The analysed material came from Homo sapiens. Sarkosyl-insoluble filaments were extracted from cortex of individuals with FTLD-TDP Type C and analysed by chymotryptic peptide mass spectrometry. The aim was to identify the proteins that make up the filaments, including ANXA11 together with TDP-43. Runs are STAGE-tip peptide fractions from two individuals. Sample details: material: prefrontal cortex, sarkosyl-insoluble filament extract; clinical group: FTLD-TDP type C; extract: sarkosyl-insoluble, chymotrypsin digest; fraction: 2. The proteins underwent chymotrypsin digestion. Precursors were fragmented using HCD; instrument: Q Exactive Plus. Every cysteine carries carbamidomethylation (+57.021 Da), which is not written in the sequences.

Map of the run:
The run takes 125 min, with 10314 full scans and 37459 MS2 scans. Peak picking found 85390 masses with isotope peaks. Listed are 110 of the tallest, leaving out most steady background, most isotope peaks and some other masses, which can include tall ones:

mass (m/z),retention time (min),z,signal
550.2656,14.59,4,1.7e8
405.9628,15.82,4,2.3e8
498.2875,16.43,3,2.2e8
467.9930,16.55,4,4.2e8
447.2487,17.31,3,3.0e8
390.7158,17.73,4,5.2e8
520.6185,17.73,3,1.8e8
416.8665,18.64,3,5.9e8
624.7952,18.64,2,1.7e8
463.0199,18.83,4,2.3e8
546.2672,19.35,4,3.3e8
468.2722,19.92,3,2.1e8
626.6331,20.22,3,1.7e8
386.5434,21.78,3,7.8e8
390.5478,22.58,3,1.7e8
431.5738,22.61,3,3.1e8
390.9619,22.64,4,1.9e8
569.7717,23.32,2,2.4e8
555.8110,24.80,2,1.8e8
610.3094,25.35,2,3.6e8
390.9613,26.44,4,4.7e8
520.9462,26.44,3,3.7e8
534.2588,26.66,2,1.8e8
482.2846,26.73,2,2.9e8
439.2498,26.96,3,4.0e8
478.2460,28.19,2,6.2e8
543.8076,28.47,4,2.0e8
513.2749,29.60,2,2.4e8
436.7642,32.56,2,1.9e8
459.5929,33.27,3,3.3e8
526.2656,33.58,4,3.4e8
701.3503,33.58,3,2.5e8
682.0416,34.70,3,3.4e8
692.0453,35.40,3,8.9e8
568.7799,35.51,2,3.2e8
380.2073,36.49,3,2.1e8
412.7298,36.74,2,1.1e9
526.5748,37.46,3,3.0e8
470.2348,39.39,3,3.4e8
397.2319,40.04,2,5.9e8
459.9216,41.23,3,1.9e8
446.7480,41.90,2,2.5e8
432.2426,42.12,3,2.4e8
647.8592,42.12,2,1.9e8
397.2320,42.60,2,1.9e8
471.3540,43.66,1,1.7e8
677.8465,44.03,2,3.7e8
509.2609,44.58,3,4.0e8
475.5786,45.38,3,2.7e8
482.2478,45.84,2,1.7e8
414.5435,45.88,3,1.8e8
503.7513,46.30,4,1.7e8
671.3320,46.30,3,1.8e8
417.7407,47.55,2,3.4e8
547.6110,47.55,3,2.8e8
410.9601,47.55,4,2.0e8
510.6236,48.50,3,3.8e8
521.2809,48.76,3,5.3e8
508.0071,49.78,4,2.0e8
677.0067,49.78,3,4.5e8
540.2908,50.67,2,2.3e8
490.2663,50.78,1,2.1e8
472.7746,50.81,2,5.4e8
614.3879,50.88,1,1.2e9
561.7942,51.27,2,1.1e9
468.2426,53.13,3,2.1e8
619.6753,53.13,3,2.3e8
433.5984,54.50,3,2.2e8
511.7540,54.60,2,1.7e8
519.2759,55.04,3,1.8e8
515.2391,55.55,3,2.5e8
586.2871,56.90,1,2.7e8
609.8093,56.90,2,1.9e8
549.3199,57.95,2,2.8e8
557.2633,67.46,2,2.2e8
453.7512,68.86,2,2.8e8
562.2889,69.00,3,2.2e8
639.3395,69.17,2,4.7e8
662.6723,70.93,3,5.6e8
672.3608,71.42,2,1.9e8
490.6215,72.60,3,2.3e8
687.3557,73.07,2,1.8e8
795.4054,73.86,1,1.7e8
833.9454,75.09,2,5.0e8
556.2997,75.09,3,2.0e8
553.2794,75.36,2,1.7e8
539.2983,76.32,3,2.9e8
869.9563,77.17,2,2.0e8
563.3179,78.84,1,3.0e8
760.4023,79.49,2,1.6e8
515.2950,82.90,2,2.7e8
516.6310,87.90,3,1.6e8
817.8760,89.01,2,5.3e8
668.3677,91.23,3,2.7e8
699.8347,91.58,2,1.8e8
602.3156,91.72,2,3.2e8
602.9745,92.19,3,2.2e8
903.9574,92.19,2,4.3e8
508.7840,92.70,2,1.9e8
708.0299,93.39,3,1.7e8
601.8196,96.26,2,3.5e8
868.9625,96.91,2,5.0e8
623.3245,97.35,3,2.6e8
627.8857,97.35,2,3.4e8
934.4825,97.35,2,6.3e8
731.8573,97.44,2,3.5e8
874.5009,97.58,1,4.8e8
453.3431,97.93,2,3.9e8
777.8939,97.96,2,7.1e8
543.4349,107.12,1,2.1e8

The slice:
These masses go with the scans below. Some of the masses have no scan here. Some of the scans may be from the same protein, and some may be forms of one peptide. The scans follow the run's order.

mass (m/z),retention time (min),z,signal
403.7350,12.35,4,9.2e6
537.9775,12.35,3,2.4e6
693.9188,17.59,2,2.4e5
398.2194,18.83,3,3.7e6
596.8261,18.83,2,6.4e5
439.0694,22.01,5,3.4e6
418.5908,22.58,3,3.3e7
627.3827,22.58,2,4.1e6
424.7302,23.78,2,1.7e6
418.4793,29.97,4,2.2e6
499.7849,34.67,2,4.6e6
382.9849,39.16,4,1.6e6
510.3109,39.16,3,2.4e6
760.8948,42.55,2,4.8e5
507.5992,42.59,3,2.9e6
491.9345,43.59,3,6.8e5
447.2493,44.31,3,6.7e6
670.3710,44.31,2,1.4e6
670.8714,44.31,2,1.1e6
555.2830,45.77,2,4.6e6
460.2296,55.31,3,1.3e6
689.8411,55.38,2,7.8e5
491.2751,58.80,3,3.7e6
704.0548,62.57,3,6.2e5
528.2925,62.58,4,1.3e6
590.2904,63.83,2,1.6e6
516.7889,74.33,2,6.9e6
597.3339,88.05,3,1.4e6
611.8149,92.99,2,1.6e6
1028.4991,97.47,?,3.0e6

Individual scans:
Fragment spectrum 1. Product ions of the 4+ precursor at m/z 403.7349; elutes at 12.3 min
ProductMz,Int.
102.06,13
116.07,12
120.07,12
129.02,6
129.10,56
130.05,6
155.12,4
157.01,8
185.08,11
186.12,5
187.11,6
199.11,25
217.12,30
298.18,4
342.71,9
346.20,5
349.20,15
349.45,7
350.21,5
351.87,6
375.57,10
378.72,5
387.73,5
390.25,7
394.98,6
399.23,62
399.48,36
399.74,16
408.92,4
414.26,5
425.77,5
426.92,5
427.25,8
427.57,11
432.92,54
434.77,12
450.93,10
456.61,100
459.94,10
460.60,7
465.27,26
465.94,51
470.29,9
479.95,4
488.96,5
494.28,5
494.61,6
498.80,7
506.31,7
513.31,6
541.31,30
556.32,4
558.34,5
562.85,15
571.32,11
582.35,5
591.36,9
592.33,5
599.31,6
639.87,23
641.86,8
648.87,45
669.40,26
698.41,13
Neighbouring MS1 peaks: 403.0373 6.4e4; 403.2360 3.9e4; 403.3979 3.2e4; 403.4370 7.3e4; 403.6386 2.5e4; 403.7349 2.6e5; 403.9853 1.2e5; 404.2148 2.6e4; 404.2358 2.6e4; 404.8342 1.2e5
Suggested sequence: LARAEKKAAGKGDVPT
Posterior probability: 99%
Marked peaks:
399.23 → p-H2O++++
432.92 → b(13)+++
465.94 → b(14)+++
648.87 → b(13)++
399.48 → p-NH3++++
217.12 → y(2)
541.31 → b(5)
669.40 → b(6)
199.11 → y(2)-H2O
639.87 → b(13)-H2O++
562.85 → b(11)++
102.06 → y(1)-H2O
698.41 → b(14)++
120.07 → y(1)
434.77 → b(8)++
375.57 → b(11)+++
591.36 → b(12)++
470.29 → b(9)++
498.80 → b(10)++
390.25 → b(7)-H2O++
513.31 → a(5)
425.77 → b(8)-H2O++
186.12 → GK internal
582.35 → b(12)-H2O++
298.18 → y(3)-H2O

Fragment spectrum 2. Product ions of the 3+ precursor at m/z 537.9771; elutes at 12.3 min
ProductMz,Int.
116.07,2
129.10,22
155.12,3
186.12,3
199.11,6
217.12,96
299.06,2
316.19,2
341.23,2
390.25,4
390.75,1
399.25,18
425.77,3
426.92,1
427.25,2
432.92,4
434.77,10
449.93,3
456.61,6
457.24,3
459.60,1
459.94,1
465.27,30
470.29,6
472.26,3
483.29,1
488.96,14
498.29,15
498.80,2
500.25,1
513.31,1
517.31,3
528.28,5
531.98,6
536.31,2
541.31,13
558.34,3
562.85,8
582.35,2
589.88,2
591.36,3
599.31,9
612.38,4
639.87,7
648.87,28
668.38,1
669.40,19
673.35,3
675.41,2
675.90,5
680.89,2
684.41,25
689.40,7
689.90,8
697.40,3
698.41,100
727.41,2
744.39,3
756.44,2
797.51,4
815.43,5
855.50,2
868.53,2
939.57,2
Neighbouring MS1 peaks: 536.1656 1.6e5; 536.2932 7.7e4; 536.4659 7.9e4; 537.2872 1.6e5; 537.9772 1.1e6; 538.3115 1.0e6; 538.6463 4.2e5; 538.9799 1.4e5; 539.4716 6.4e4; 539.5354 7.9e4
Same neutral mass as scan 1, in a different charge state and at about the same time. Recurring here: scan 1's b(8)++, b(9)++, b(10)++, b(11)++, b(12)++, b(13)++, b(14)++ and y(2).
Suggested sequence: LARAEKKAAGKGDVPT
Posterior probability: 99%
Marked peaks:
698.41 → b(14)++
217.12 → y(2)
648.87 → b(13)++
669.40 → b(6)
399.25 → b(7)++
541.31 → b(5)
434.77 → b(8)++
562.85 → b(11)++
689.90 → b(14)-NH3++
639.87 → b(13)-H2O++
689.40 → b(14)-H2O++
470.29 → b(9)++
531.98 → p-H2O+++
199.11 → y(2)-H2O
815.43 → y(9)
390.25 → b(7)-H2O++
797.51 → b(7)
744.39 → y(8)
472.26 → y(10)++
425.77 → b(8)-H2O++
186.12 → GK internal
591.36 → b(12)++
673.35 → y(7)
536.31 → y(11)++
341.23 → b(3)
868.53 → b(8)
316.19 → y(3)
498.80 → b(10)++
939.57 → b(9)
582.35 → b(12)-H2O++
513.31 → a(5)

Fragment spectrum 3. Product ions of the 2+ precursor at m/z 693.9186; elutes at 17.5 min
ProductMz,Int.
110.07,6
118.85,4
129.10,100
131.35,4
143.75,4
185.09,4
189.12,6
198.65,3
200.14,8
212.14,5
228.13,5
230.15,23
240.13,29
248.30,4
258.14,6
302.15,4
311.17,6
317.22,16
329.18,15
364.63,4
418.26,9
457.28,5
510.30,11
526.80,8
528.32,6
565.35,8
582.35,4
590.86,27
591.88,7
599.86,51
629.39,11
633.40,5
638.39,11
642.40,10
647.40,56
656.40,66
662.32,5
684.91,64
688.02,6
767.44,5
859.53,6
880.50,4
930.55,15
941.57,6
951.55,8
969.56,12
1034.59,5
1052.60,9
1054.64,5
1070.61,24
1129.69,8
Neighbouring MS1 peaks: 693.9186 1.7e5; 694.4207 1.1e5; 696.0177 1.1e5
Suggested sequence: EKAKAKELATKLG
Posterior probability: 99%
Marked peaks:
656.40 → b(6)
684.91 → p-H2O++
647.40 → b(12)-H2O++
599.86 → b(11)++
240.13 → b(2)-H2O
590.86 → b(11)-H2O++
1070.61 → b(10)
230.15 → a(2)
317.22 → y(3)
329.18 → b(3)
930.55 → y(9)
969.56 → b(9)
638.39 → b(6)-H2O
510.30 → b(5)-H2O
629.39 → y(12)++
418.26 → y(4)
1052.60 → b(10)-H2O
565.35 → y(11)++
951.55 → b(9)-H2O
526.80 → b(10)-H2O++
200.14 → KA internal
1129.69 → y(11)
311.17 → b(3)-H2O
189.12 → y(2)
941.57 → a(9)
528.32 → b(5)
258.14 → b(2)
859.53 → y(8)
457.28 → b(4)
767.44 → b(7)-H2O

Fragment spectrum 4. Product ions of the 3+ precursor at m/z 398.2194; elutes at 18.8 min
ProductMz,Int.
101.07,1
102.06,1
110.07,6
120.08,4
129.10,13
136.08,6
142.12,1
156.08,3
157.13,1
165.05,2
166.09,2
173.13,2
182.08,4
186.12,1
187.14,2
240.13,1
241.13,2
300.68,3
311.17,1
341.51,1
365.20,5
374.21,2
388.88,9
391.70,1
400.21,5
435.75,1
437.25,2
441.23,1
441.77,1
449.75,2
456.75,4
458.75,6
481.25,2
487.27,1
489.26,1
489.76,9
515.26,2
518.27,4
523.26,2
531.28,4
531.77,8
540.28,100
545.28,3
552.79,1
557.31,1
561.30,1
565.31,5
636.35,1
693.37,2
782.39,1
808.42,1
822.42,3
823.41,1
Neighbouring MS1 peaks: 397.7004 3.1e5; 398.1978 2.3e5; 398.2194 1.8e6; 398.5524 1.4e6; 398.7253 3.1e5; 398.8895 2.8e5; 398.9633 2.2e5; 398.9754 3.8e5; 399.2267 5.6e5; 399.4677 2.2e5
Suggested sequence: ITREGAQRVY
Posterior probability: 99%
Marked peaks:
540.28 → y(9)++
489.76 → y(8)++
531.77 → y(9)-NH3++
136.08 → imm Y
565.31 → y(4)
456.75 → b(8)++
182.08 → y(1)
531.28 → y(9)-H2O++
822.42 → y(7)
693.37 → y(6)
481.25 → y(8)-NH3++
187.14 → a(2)
437.25 → y(3)
101.07 → imm Q
557.31 → b(5)
186.12 → b(3)++
636.35 → y(5)
102.06 → imm E

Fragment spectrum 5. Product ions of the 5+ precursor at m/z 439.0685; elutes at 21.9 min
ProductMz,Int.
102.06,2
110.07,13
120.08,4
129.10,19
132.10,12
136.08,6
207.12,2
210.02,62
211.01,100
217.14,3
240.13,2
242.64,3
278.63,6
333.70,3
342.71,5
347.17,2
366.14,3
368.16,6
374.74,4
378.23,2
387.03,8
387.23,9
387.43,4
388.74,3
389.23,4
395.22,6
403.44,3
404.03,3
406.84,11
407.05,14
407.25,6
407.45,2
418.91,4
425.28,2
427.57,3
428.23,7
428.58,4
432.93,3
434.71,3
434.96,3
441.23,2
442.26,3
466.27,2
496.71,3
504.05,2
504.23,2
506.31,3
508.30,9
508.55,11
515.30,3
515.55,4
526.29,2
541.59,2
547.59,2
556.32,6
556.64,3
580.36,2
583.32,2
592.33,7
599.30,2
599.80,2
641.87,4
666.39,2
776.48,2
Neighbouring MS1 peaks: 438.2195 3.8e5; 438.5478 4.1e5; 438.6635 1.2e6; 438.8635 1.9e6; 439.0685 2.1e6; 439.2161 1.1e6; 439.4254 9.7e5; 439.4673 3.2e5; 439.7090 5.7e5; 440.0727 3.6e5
Suggested sequence: ARAEKKAAGKGDVPTKRPPVL via the M+2 peak
Posterior probability: 90%
Marked peaks:
132.10 → y(1)
428.23 → b(4)
592.33 → b(12)++
556.32 → b(5)
395.22 → b(12)+++
342.71 → b(6)++
641.87 → b(13)++
506.31 → b(10)++
442.26 → b(9)++
333.70 → b(6)-H2O++
583.32 → b(12)-H2O++
102.06 → imm E
378.23 → b(7)++
425.28 → y(4)

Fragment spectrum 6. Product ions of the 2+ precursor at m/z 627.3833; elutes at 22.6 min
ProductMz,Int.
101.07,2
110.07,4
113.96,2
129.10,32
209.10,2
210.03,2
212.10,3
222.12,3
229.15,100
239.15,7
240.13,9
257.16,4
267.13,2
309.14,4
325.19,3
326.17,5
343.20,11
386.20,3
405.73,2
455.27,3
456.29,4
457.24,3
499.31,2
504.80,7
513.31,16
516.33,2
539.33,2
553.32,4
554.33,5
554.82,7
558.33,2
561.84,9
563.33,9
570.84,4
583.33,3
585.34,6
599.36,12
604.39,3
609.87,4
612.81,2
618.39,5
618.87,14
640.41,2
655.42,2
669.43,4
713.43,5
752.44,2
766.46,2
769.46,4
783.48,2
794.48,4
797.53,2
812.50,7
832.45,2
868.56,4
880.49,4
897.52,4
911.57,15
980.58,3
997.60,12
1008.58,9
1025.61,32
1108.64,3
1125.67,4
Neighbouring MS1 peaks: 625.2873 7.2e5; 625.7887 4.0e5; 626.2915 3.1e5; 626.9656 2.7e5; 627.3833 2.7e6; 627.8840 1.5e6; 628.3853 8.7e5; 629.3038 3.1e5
Suggested sequence: KQEAKKVVNPL
Posterior probability: 99%
Marked peaks:
229.15 → y(2)
1025.61 → b(9)
513.31 → b(9)++
911.57 → b(8)
618.87 → p-NH3++
997.60 → y(9)
343.20 → y(3)
561.84 → b(10)++
1008.58 → b(9)-NH3
563.33 → y(10)++
240.13 → b(2)-NH3
239.15 → b(2)-H2O
504.80 → b(9)-NH3++
554.82 → y(10)-NH3++
812.50 → b(7)
585.34 → b(5)
554.33 → y(10)-H2O++
326.17 → y(3)-NH3
713.43 → b(6)
257.16 → b(2)
868.56 → y(8)
794.48 → b(7)-H2O
669.43 → y(6)
1125.67 → y(10)
456.29 → b(8)++
553.32 → b(10)-NH3++
980.58 → y(9)-NH3
325.19 → y(3)-H2O
457.24 → b(4)
386.20 → b(3)
1108.64 → y(10)-NH3
212.10 → NP internal
797.53 → y(7)
499.31 → y(9)++
101.07 → imm Q

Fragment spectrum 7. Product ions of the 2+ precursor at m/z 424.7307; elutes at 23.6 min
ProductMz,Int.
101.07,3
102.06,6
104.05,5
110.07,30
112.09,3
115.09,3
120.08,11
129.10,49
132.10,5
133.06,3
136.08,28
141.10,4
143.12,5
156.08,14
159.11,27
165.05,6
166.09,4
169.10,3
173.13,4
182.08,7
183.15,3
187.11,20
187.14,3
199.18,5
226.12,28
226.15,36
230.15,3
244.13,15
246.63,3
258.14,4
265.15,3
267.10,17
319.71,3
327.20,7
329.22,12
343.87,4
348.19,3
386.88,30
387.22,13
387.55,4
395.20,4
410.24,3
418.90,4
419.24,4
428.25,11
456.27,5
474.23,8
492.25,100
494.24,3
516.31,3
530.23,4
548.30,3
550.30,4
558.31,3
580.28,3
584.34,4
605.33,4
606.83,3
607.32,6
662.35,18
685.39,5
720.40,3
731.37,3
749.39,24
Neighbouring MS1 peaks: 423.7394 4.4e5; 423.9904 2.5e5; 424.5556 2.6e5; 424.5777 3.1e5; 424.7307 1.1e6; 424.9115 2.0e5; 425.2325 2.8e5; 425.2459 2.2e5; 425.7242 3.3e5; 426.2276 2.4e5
Suggested sequence: VSGLPKTM[Oxidation]
Posterior probability: 99%
Marked peaks:
492.25 → y(4)
226.15 → PK internal
226.12 → b(3)-H2O
159.11 → a(2)
749.39 → y(7)
187.11 → b(2)
662.35 → y(6)
267.10 → y(2)
244.13 → b(3)
428.25 → y(4)-CH4SO
474.23 → y(4)-H2O
327.20 → PKT internal
102.06 → y(1)-CH4SO
685.39 → y(7)-CH4SO
104.05 → imm M
258.14 → SGL internal
395.20 → y(3)
605.33 → y(5)
169.10 → b(2)-H2O
246.63 → y(4)++
230.15 → KT internal
731.37 → y(7)-H2O

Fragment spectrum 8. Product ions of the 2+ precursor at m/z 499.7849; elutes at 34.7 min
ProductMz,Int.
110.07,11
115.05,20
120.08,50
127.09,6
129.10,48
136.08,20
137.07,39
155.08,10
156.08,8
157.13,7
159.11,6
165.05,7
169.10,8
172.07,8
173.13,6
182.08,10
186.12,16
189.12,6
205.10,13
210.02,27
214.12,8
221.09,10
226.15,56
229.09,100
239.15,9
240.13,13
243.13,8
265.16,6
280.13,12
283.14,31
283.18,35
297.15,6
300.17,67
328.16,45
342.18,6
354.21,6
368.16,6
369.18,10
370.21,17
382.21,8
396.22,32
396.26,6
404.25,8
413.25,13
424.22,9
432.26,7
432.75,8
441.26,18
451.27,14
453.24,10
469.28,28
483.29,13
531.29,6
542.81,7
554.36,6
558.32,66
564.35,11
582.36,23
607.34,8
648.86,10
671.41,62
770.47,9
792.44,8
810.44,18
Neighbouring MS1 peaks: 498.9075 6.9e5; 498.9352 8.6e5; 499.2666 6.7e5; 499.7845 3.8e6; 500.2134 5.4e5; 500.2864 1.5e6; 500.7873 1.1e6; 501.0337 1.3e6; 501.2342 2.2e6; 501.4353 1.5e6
Suggested sequence: GGNVLGPKSVA
Posterior probability: 99%
Marked peaks:
229.09 → b(3)
300.17 → a(4)
558.32 → y(6)
671.41 → y(7)
328.16 → b(4)
283.18 → GPK internal
115.05 → b(2)
810.44 → b(9)
370.21 → GPKS internal
483.29 → y(5)-H2O
424.22 → b(5)-NH3
770.47 → y(8)
792.44 → b(9)-H2O
404.25 → y(4)
396.26 → LGPK internal
189.12 → y(2)

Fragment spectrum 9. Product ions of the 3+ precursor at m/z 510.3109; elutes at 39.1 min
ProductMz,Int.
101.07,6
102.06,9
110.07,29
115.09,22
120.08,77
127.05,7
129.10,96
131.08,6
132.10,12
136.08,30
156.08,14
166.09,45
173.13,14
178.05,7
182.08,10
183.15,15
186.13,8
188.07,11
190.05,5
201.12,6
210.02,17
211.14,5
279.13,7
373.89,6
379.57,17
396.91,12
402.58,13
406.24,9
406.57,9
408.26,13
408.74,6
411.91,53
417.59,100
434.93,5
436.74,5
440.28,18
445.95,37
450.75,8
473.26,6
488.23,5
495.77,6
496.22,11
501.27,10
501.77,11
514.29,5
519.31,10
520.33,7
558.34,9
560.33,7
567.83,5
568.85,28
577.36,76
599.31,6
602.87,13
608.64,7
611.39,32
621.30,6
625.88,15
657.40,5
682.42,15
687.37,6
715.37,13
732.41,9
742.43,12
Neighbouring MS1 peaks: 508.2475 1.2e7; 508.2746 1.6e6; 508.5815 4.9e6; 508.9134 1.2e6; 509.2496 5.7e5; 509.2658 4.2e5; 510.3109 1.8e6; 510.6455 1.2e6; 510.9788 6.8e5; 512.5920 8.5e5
Suggested sequence: KKQEAKKVVNPLF
Posterior probability: 99%
Marked peaks:
129.10 → b(2)++
120.08 → imm F
577.36 → b(10)++
166.09 → y(1)
568.85 → b(10)-NH3++
625.88 → b(11)++
682.42 → b(12)++
102.06 → imm E
520.33 → b(9)++
101.07 → imm Q
514.29 → b(4)

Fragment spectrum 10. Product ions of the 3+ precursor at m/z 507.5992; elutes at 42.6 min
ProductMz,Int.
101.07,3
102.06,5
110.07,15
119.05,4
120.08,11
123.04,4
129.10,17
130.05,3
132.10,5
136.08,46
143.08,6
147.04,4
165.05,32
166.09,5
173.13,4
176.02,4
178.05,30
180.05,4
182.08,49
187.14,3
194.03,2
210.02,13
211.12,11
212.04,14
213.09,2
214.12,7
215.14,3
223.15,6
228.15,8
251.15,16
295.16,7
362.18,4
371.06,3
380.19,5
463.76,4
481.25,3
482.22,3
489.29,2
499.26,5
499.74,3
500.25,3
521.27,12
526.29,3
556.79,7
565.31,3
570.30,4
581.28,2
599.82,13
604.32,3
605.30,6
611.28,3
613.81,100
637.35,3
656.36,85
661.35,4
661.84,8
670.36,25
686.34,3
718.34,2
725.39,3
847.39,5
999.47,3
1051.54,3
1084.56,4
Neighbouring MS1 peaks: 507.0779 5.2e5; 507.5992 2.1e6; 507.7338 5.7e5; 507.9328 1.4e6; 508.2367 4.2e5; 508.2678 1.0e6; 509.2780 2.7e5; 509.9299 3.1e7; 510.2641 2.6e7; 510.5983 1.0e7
Suggested sequence: ARPSSASIRDANLY
Posterior probability: 99%
Marked peaks:
613.81 → b(12)++
182.08 → y(1)
136.08 → imm Y
670.36 → b(13)++
521.27 → b(10)++
211.12 → b(2)-NH3
228.15 → b(2)
661.84 → b(13)-NH3++
556.79 → b(11)++
295.16 → y(2)
605.30 → b(12)-NH3++
499.26 → b(5)
661.35 → b(13)-H2O++
570.30 → b(6)
463.76 → b(9)++
481.25 → b(5)-H2O

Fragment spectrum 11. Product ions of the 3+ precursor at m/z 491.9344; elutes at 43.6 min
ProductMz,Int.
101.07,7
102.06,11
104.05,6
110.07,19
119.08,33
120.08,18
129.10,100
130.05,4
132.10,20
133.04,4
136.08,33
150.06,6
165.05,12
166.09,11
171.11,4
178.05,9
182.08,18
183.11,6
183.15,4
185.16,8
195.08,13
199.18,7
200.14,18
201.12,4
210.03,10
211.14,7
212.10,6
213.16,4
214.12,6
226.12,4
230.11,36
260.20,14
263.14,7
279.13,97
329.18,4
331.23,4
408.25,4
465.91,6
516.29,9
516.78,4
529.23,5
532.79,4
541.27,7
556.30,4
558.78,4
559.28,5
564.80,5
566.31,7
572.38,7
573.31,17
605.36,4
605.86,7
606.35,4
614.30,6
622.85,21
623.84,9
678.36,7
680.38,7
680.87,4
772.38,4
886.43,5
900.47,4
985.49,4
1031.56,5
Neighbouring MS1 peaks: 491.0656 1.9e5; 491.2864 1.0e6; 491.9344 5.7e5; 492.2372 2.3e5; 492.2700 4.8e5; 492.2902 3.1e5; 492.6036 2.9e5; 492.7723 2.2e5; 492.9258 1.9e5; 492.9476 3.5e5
Suggested sequence: TQVNSEDKGALAKL
Posterior probability: 99%
Marked peaks:
230.11 → b(2)
622.85 → y(12)++
132.10 → y(1)
573.31 → y(11)++
260.20 → y(2)
102.06 → imm E
516.29 → y(10)++
101.07 → imm Q
678.36 → y(13)-NH3++
572.38 → y(6)
212.10 → b(2)-H2O
1031.56 → y(10)
564.80 → y(11)-NH3++
331.23 → y(3)
408.25 → y(8)++
329.18 → b(3)

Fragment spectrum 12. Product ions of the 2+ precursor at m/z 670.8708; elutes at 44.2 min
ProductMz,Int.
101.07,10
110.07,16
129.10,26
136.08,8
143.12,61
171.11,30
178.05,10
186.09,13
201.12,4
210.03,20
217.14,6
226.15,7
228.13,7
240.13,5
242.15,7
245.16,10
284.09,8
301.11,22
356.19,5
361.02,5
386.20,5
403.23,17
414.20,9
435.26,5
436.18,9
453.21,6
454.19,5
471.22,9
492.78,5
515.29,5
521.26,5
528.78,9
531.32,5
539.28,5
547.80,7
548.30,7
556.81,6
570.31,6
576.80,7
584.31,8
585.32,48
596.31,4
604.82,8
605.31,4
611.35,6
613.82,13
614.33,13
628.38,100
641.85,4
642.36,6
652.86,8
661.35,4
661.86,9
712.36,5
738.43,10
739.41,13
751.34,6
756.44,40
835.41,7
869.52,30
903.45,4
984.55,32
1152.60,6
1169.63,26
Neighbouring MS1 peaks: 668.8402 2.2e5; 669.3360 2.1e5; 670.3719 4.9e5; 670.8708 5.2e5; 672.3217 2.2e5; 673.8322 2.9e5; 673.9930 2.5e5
Suggested sequence: GIGQDIQPKRDL via the M+1 peak
Posterior probability: 99%
Marked peaks:
628.38 → y(5)
143.12 → a(2)
585.32 → y(10)++
756.44 → y(6)
984.55 → y(8)
869.52 → y(7)
171.11 → b(2)
1169.63 → y(10)
301.11 → GQD internal
403.23 → y(3)
186.09 → GQ internal
739.41 → y(6)-NH3
101.07 → imm Q
738.43 → y(6)-H2O
661.86 → p-NH3++
471.22 → b(5)
414.20 → IGQD internal
584.31 → b(6)
604.82 → b(11)++
548.30 → y(9)-NH3++
576.80 → y(10)-NH3++
228.13 → b(3)
242.15 → IQ internal
547.80 → y(9)-H2O++
226.15 → PK internal
556.81 → y(9)++
453.21 → b(5)-H2O
611.35 → y(5)-NH3
1152.60 → y(10)-NH3
492.78 → y(8)++
356.19 → b(4)
454.19 → b(5)-NH3
386.20 → y(3)-NH3
712.36 → b(7)
531.32 → y(4)
435.26 → y(7)++
596.31 → b(11)-NH3++
641.85 → y(11)++

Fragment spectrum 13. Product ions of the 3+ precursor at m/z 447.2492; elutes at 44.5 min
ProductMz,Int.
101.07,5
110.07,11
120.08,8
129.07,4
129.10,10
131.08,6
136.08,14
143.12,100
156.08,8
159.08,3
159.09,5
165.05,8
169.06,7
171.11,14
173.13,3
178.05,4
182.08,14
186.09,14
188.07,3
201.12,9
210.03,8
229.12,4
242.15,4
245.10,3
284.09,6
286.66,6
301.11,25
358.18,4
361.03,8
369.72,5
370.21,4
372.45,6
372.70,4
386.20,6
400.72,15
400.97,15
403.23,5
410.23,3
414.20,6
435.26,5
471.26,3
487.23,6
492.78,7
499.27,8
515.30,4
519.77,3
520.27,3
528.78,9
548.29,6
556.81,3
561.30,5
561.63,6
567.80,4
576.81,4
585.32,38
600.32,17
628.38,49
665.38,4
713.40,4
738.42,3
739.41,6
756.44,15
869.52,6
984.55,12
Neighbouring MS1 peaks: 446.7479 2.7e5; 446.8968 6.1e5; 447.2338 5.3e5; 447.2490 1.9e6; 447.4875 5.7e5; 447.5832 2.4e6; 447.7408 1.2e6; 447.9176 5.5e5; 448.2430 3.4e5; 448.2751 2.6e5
Suggested sequence: GIGQDIQPKRDL
Posterior probability: 99%
Marked peaks:
143.12 → a(2)
628.38 → y(5)
585.32 → y(10)++
301.11 → GQD internal
756.44 → y(6)
171.11 → b(2)
186.09 → GQ internal
984.55 → y(8)
492.78 → y(8)++
869.52 → y(7)
739.41 → y(6)-NH3
414.20 → IGQD internal
386.20 → y(3)-NH3
548.29 → y(9)-NH3++
435.26 → y(7)++
101.07 → imm Q
369.72 → y(6)-H2O++
403.23 → y(3)
370.21 → y(6)-NH3++
229.12 → y(2)-H2O
242.15 → IQ internal
576.81 → y(10)-NH3++
556.81 → y(9)++
738.42 → y(6)-H2O

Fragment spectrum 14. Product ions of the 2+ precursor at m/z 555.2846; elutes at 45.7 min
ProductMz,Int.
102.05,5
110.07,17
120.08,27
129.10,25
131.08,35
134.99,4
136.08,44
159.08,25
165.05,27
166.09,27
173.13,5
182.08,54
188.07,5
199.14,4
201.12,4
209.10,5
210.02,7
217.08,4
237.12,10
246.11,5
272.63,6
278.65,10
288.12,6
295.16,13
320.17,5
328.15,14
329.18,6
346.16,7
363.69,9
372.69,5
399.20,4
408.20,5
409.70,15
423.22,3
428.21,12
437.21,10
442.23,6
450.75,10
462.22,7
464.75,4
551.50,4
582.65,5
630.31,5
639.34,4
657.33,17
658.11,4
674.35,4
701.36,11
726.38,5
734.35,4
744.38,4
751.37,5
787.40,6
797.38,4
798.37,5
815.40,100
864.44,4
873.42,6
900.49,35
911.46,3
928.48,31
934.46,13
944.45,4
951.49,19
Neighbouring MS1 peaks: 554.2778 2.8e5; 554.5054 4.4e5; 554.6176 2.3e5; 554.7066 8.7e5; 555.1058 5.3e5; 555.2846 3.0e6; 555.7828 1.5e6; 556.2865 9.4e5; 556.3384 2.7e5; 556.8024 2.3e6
Compared with scan 10, this peptide measures about 411.22 Da lighter. Recurring here: that scan's y(1) and y(2). Shifted by that mass, divided by the ion's charge: that scan's b(6) to 159.08 (b(2) here), b(12)++ to 408.20 (b(8)++ here), b(13)++ to 464.75 (b(9)++ here).
Suggested sequence: SASIRDANLY
Posterior probability: 99%
Marked peaks:
815.40 → b(8)
182.08 → y(1)
136.08 → imm Y
131.08 → a(2)
900.49 → a(9)
928.48 → b(9)
159.08 → b(2)
951.49 → y(8)
934.46 → y(8)-NH3
295.16 → y(2)
701.36 → b(7)
787.40 → a(8)
798.37 → b(8)-NH3
630.31 → b(6)
246.11 → b(3)
751.37 → y(6)
408.20 → b(8)++
173.13 → SI-CO internal
864.44 → y(7)
399.20 → b(8)-H2O++
464.75 → b(9)++
734.35 → y(6)-NH3
797.38 → b(8)-H2O
201.12 → SI internal
911.46 → b(9)-NH3

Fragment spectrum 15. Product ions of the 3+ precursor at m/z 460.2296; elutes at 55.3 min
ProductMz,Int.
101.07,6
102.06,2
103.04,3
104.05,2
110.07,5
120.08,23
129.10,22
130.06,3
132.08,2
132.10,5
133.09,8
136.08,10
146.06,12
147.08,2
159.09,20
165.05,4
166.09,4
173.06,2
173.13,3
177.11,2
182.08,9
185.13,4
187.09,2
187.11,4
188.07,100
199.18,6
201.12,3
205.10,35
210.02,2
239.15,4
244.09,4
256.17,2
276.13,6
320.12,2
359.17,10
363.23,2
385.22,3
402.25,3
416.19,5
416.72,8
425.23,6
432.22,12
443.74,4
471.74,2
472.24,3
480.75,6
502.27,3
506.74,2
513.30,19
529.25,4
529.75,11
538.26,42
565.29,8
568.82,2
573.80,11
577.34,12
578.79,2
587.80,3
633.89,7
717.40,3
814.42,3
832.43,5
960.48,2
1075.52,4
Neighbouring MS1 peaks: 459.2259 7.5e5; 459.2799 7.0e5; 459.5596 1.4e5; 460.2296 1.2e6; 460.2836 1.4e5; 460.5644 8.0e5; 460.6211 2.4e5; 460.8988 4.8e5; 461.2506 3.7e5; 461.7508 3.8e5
Suggested sequence: VREKFGDQDVW
Posterior probability: 99%
Marked peaks:
538.26 → b(9)++
205.10 → y(1)
120.08 → b(2)-NH3++
159.09 → imm W
529.75 → b(9)-NH3++
416.72 → b(7)++
101.07 → imm Q
480.75 → b(8)++
832.43 → b(7)
1075.52 → b(9)
239.15 → b(2)-NH3
529.25 → b(9)-H2O++
814.42 → b(7)-H2O
587.80 → b(10)++
472.24 → b(8)-NH3++
717.40 → b(6)
385.22 → b(3)
187.09 → y(1)-H2O
578.79 → b(10)-H2O++
320.12 → FGD internal
102.06 → imm E
256.17 → b(2)
960.48 → b(8)
471.74 → b(8)-H2O++

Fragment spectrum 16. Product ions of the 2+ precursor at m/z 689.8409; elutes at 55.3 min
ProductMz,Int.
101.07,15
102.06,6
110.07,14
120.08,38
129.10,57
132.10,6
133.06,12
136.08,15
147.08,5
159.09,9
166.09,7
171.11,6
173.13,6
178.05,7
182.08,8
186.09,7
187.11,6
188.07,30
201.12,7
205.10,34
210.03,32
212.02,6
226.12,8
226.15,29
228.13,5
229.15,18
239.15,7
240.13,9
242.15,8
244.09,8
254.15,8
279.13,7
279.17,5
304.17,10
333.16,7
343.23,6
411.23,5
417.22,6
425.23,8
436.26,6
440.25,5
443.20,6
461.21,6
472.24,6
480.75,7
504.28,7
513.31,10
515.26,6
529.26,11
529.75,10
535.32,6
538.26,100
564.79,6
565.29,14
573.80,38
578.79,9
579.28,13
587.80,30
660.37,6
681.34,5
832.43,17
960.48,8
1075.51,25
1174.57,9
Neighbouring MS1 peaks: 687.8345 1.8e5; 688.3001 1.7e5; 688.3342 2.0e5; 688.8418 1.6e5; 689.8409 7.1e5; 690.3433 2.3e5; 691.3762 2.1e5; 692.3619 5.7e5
The same neutral mass as scan 15, at another charge and at about the same time. The peaks in common include scan 15's b(7), b(8), b(8)++, b(9), b(9)++, b(10)++ and y(1).
Suggested sequence: VREKFGDQDVW
Posterior probability: 99%
Marked peaks:
538.26 → b(9)++
120.08 → imm F
205.10 → y(1)
587.80 → b(10)++
1075.51 → b(9)
832.43 → b(7)
101.07 → imm Q
579.28 → b(10)-NH3++
529.26 → b(9)-H2O++
304.17 → y(2)
513.31 → b(4)
529.75 → b(9)-NH3++
159.09 → imm W
1174.57 → b(10)
578.79 → b(10)-H2O++
960.48 → b(8)
244.09 → DQ internal
239.15 → b(2)-NH3
480.75 → b(8)++
660.37 → b(5)
102.06 → imm E
472.24 → b(8)-NH3++
681.34 → p-NH3++

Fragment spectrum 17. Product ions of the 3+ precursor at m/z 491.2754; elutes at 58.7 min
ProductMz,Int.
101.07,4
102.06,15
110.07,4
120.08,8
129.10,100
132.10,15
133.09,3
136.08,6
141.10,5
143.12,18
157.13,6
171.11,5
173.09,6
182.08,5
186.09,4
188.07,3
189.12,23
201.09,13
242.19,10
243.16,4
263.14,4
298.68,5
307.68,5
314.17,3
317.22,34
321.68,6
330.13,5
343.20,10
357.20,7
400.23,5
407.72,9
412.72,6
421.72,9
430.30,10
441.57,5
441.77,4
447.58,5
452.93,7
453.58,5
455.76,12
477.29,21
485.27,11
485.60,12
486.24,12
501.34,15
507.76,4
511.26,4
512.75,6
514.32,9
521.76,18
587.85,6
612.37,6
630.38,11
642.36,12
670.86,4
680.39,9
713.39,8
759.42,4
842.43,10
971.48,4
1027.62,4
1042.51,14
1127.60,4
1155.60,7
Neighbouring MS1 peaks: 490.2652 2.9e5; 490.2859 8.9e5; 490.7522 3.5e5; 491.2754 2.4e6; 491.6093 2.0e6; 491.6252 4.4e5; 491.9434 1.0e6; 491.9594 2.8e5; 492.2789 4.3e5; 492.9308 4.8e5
Suggested sequence: DKRIEAEEAIKGL
Posterior probability: 99%
Marked peaks:
317.22 → y(3)
189.12 → y(2)
521.76 → b(9)++
501.34 → y(5)
102.06 → imm E
132.10 → y(1)
1042.51 → b(9)
201.09 → EA internal
486.24 → b(8)++
485.60 → p-NH3+++
642.36 → b(5)
630.38 → y(6)
485.27 → p-H2O+++
430.30 → y(4)
842.43 → b(7)
242.19 → IK internal
421.72 → b(7)++
713.39 → b(6)
357.20 → b(6)++
1155.60 → b(10)
452.93 → y(12)+++
173.09 → EA-CO internal
612.37 → y(6)-H2O
412.72 → b(7)-H2O++
321.68 → b(5)++
512.75 → b(9)-H2O++
171.11 → y(2)-H2O
400.23 → b(3)
330.13 → EAE internal
1127.60 → a(10)
971.48 → b(8)
759.42 → y(7)
670.86 → b(12)++
314.17 → IEA internal

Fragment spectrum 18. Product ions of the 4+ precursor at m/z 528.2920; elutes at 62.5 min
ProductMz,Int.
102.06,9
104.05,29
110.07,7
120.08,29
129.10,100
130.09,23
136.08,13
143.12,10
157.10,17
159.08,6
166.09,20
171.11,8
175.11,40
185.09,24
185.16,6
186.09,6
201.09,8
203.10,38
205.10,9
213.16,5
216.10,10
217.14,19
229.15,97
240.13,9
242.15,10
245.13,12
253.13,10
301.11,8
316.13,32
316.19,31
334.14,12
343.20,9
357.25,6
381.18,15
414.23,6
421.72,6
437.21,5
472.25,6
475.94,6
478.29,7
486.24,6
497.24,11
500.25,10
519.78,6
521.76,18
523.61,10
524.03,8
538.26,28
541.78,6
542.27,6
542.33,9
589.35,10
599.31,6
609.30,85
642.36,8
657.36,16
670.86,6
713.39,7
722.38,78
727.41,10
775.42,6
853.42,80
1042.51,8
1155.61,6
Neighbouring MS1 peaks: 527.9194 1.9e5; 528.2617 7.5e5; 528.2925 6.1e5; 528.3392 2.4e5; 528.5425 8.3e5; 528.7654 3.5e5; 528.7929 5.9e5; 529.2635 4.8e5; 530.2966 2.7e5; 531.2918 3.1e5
Compared with scan 17, this peptide measures about 638.33 Da heavier. Recurring here: scan 17's b(5), b(6), b(7)++, b(8)++, b(9), b(9)++, b(10) and b(12)++.
Suggested sequence: DKRIEAEEAIKGLN[Deamidated]GQKPL
Posterior probability: 98%
Marked peaks:
229.15 → y(2)
521.76 → b(9)++
657.36 → y(6)
727.41 → b(13)++
523.61 → b(14)+++
542.33 → y(5)
102.06 → imm E
642.36 → b(5)
1042.51 → b(9)
301.11 → N[Deamidated]GQ internal
713.39 → b(6)
478.29 → y(9)++
421.72 → b(7)++
357.25 → y(3)
670.86 → b(12)++
414.23 → y(8)++
1155.61 → b(10)
486.24 → b(8)++

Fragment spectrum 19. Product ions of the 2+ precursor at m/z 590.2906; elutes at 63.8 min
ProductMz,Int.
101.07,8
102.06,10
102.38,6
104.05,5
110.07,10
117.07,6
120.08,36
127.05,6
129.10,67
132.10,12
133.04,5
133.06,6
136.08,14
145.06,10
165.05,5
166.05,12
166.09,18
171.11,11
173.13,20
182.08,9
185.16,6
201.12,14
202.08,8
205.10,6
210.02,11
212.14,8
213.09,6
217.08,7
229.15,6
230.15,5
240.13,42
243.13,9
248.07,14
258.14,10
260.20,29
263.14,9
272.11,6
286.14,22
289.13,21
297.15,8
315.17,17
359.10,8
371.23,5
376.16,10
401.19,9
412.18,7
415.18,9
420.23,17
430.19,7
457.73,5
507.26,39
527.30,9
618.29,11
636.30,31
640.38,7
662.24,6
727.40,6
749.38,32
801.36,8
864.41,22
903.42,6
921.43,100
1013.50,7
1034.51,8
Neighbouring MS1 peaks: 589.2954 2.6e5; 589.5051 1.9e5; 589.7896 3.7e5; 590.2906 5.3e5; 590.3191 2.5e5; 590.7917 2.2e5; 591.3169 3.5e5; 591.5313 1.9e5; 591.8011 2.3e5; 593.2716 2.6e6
Suggested sequence: GSIGDIESCKL via the M+1 peak
Posterior probability: 99%
Marked peaks:
921.43 → y(8)
240.13 → b(3)-H2O
507.26 → y(4)
749.38 → y(6)
636.30 → y(5)
260.20 → y(2)
864.41 → y(7)
286.14 → IGD internal
289.13 → CK internal
173.13 → SI-CO internal
420.23 → y(3)
315.17 → b(4)
201.12 → SI internal
248.07 → SC internal
132.10 → y(1)
171.11 → IG internal
618.29 → y(5)-H2O
258.14 → b(3)
102.06 → imm E
145.06 → b(2)
376.16 → SCK internal
243.13 → IE internal
415.18 → GDIE internal
297.15 → b(4)-H2O
1034.51 → y(9)
412.18 → b(5)-H2O
217.08 → ES internal
430.19 → b(5)
903.42 → y(8)-H2O
127.05 → b(2)-H2O
117.07 → a(2)
230.15 → a(3)
133.04 → imm C(cam)

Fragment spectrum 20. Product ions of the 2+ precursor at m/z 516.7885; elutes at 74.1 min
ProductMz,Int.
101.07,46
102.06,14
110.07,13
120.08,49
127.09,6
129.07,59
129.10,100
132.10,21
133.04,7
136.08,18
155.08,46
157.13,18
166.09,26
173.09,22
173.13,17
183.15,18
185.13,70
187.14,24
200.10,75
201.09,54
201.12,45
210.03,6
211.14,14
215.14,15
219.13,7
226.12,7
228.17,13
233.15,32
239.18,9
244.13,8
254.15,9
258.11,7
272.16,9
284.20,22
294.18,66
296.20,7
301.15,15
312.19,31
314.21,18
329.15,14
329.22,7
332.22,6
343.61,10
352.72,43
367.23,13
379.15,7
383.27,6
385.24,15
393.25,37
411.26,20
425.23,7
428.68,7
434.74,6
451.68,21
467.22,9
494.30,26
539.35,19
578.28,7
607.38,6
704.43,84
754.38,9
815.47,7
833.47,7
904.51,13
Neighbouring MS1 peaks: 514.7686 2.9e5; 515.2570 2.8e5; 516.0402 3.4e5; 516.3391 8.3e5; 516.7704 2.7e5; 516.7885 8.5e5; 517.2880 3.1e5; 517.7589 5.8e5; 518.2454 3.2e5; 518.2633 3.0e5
Suggested sequence: GAAEPITVKF
Posterior probability: 99%
Marked peaks:
704.43 → y(6)
200.10 → b(3)
294.18 → y(2)
129.07 → b(2)
120.08 → imm F
101.07 → a(2)
352.72 → y(6)++
393.25 → y(3)
312.19 → PIT internal
166.09 → y(1)
494.30 → y(4)
411.26 → PITV internal
539.35 → PITVK internal
314.21 → ITV internal
301.15 → a(4)
102.06 → imm E
329.15 → b(4)
904.51 → y(8)
296.20 → ITV-H2O internal
833.47 → y(7)
329.22 → TVK internal
815.47 → y(7)-H2O
607.38 → y(5)

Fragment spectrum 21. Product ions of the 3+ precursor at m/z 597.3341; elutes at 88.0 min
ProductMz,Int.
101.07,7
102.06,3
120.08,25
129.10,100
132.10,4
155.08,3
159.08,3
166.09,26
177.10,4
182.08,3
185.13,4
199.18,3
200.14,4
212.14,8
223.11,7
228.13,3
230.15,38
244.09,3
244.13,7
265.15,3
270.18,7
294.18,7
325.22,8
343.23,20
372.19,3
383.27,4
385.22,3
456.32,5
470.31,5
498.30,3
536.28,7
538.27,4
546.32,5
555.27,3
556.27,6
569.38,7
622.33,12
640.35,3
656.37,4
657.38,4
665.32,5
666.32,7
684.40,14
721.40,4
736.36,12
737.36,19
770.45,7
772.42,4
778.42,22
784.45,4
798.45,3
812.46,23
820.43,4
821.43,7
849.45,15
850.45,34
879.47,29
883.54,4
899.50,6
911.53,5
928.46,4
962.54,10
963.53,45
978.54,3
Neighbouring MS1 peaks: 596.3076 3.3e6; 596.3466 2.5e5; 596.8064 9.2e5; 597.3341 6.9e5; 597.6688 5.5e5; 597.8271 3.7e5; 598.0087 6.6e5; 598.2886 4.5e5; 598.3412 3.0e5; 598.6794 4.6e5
Suggested sequence: SRILVDQVTGVSRGVGF
Posterior probability: 99%
Marked peaks:
879.47 → y(9)
166.09 → y(1)
120.08 → imm F
812.46 → b(7)
778.42 → y(8)
684.40 → b(6)
622.33 → y(6)
223.11 → y(2)
244.13 → GVS internal
569.38 → b(5)
101.07 → imm Q
911.53 → b(8)
470.31 → b(4)
721.40 → y(7)
784.45 → b(15)++
883.54 → a(8)
978.54 → y(10)

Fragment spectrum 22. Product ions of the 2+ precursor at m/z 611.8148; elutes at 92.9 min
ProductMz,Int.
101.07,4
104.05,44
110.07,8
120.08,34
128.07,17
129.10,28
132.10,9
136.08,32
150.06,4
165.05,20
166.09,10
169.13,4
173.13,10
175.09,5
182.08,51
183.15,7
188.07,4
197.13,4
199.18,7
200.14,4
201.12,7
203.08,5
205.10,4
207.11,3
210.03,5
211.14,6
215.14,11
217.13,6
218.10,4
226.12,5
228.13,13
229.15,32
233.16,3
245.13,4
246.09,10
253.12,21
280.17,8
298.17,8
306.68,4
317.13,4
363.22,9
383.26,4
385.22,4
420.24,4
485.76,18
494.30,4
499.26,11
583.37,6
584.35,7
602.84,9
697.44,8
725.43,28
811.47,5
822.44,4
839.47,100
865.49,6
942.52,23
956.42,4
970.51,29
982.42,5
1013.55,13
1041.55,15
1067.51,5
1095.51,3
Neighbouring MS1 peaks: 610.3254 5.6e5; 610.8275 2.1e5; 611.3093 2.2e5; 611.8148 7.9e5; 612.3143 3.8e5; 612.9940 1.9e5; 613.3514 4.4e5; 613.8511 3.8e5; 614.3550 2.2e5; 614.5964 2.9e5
Suggested sequence: RLDNLLNMAY
Posterior probability: 99%
Marked peaks:
839.47 → b(7)
182.08 → y(1)
104.05 → imm M
136.08 → imm Y
970.51 → b(8)
725.43 → b(6)
942.52 → a(8)
253.12 → y(2)
485.76 → b(8)++
1041.55 → b(9)
228.13 → NL internal
1013.55 → a(9)
499.26 → b(4)
246.09 → NM internal
363.22 → b(6)++
697.44 → a(6)
175.09 → MA-CO internal
203.08 → MA internal
218.10 → NM-CO internal
317.13 → NMA internal
420.24 → b(7)++
385.22 → b(3)
200.14 → NL-CO internal
306.68 → b(5)++

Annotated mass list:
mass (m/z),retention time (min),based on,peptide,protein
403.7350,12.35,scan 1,LARAEKKAAGKGDVPT,RPL7A
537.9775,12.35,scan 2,LARAEKKAAGKGDVPT,RPL7A
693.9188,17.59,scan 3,EKAKAKELATKLG,RPL7A
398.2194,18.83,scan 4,ITREGAQRVY,EPHA4
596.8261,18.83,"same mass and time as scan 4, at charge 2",ITREGAQRVY,EPHA4
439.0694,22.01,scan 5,ARAEKKAAGKGDVPTKRPPVL via the M+2 peak,RPL7A
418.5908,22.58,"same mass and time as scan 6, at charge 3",KQEAKKVVNPL,RPL7A
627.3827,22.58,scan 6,KQEAKKVVNPL,RPL7A
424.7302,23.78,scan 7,VSGLPKTM[Oxidation],ELAVL3 (or a close relative)
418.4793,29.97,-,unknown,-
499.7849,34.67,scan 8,GGNVLGPKSVA,RPL7A
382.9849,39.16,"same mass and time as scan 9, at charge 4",KKQEAKKVVNPLF,RPL7A
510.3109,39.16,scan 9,KKQEAKKVVNPLF,RPL7A
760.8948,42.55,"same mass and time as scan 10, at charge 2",ARPSSASIRDANLY,ELAVL3 (or a close relative)
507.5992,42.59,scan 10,ARPSSASIRDANLY,ELAVL3 (or a close relative)
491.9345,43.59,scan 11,TQVNSEDKGALAKL,RPL7A
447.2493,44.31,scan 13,GIGQDIQPKRDL,RPL7A
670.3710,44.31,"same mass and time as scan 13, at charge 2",GIGQDIQPKRDL,RPL7A
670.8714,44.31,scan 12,GIGQDIQPKRDL via the M+1 peak,RPL7A
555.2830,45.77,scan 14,SASIRDANLY,ELAVL3 (or a close relative)
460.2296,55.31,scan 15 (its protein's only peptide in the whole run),VREKFGDQDVW,MRPL46 (rests on one peptide)
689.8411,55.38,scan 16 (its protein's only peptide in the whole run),VREKFGDQDVW,MRPL46 (rests on one peptide)
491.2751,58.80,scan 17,DKRIEAEEAIKGL,ELAVL3 (or a close relative)
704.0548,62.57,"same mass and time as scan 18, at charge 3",DKRIEAEEAIKGLN[Deamidated]GQKPL,ELAVL3
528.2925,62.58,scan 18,DKRIEAEEAIKGLN[Deamidated]GQKPL,ELAVL3
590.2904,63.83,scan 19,GSIGDIESCKL via the M+1 peak,ELAVL3
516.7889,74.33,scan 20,GAAEPITVKF,ELAVL3
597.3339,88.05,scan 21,SRILVDQVTGVSRGVGF,ELAVL3 (or a close relative)
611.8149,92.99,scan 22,RLDNLLNMAY,ELAVL3 (or a close relative)
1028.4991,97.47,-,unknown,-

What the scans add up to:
- Scans 1, 2, 3, 5, 6, 8, 9, 11, 12 and 13: 8 peptides of Large ribosomal subunit protein eL8 (RPL7A, P62424). These scans cover residues 20-32, 40-51, 115-136, 205-218, 238-248 and 254-266 of its 266 residues.
- Scans 7, 10, 14, 17, 18, 19, 20, 21 and 22: 9 peptides of ELAV-like protein 3 (ELAVL3, Q14576). These scans cover residues 60-70, 115-136, 154-170, 174-202 and 238-247 of its 367 residues. 6 of the peptides could also come from a close relative.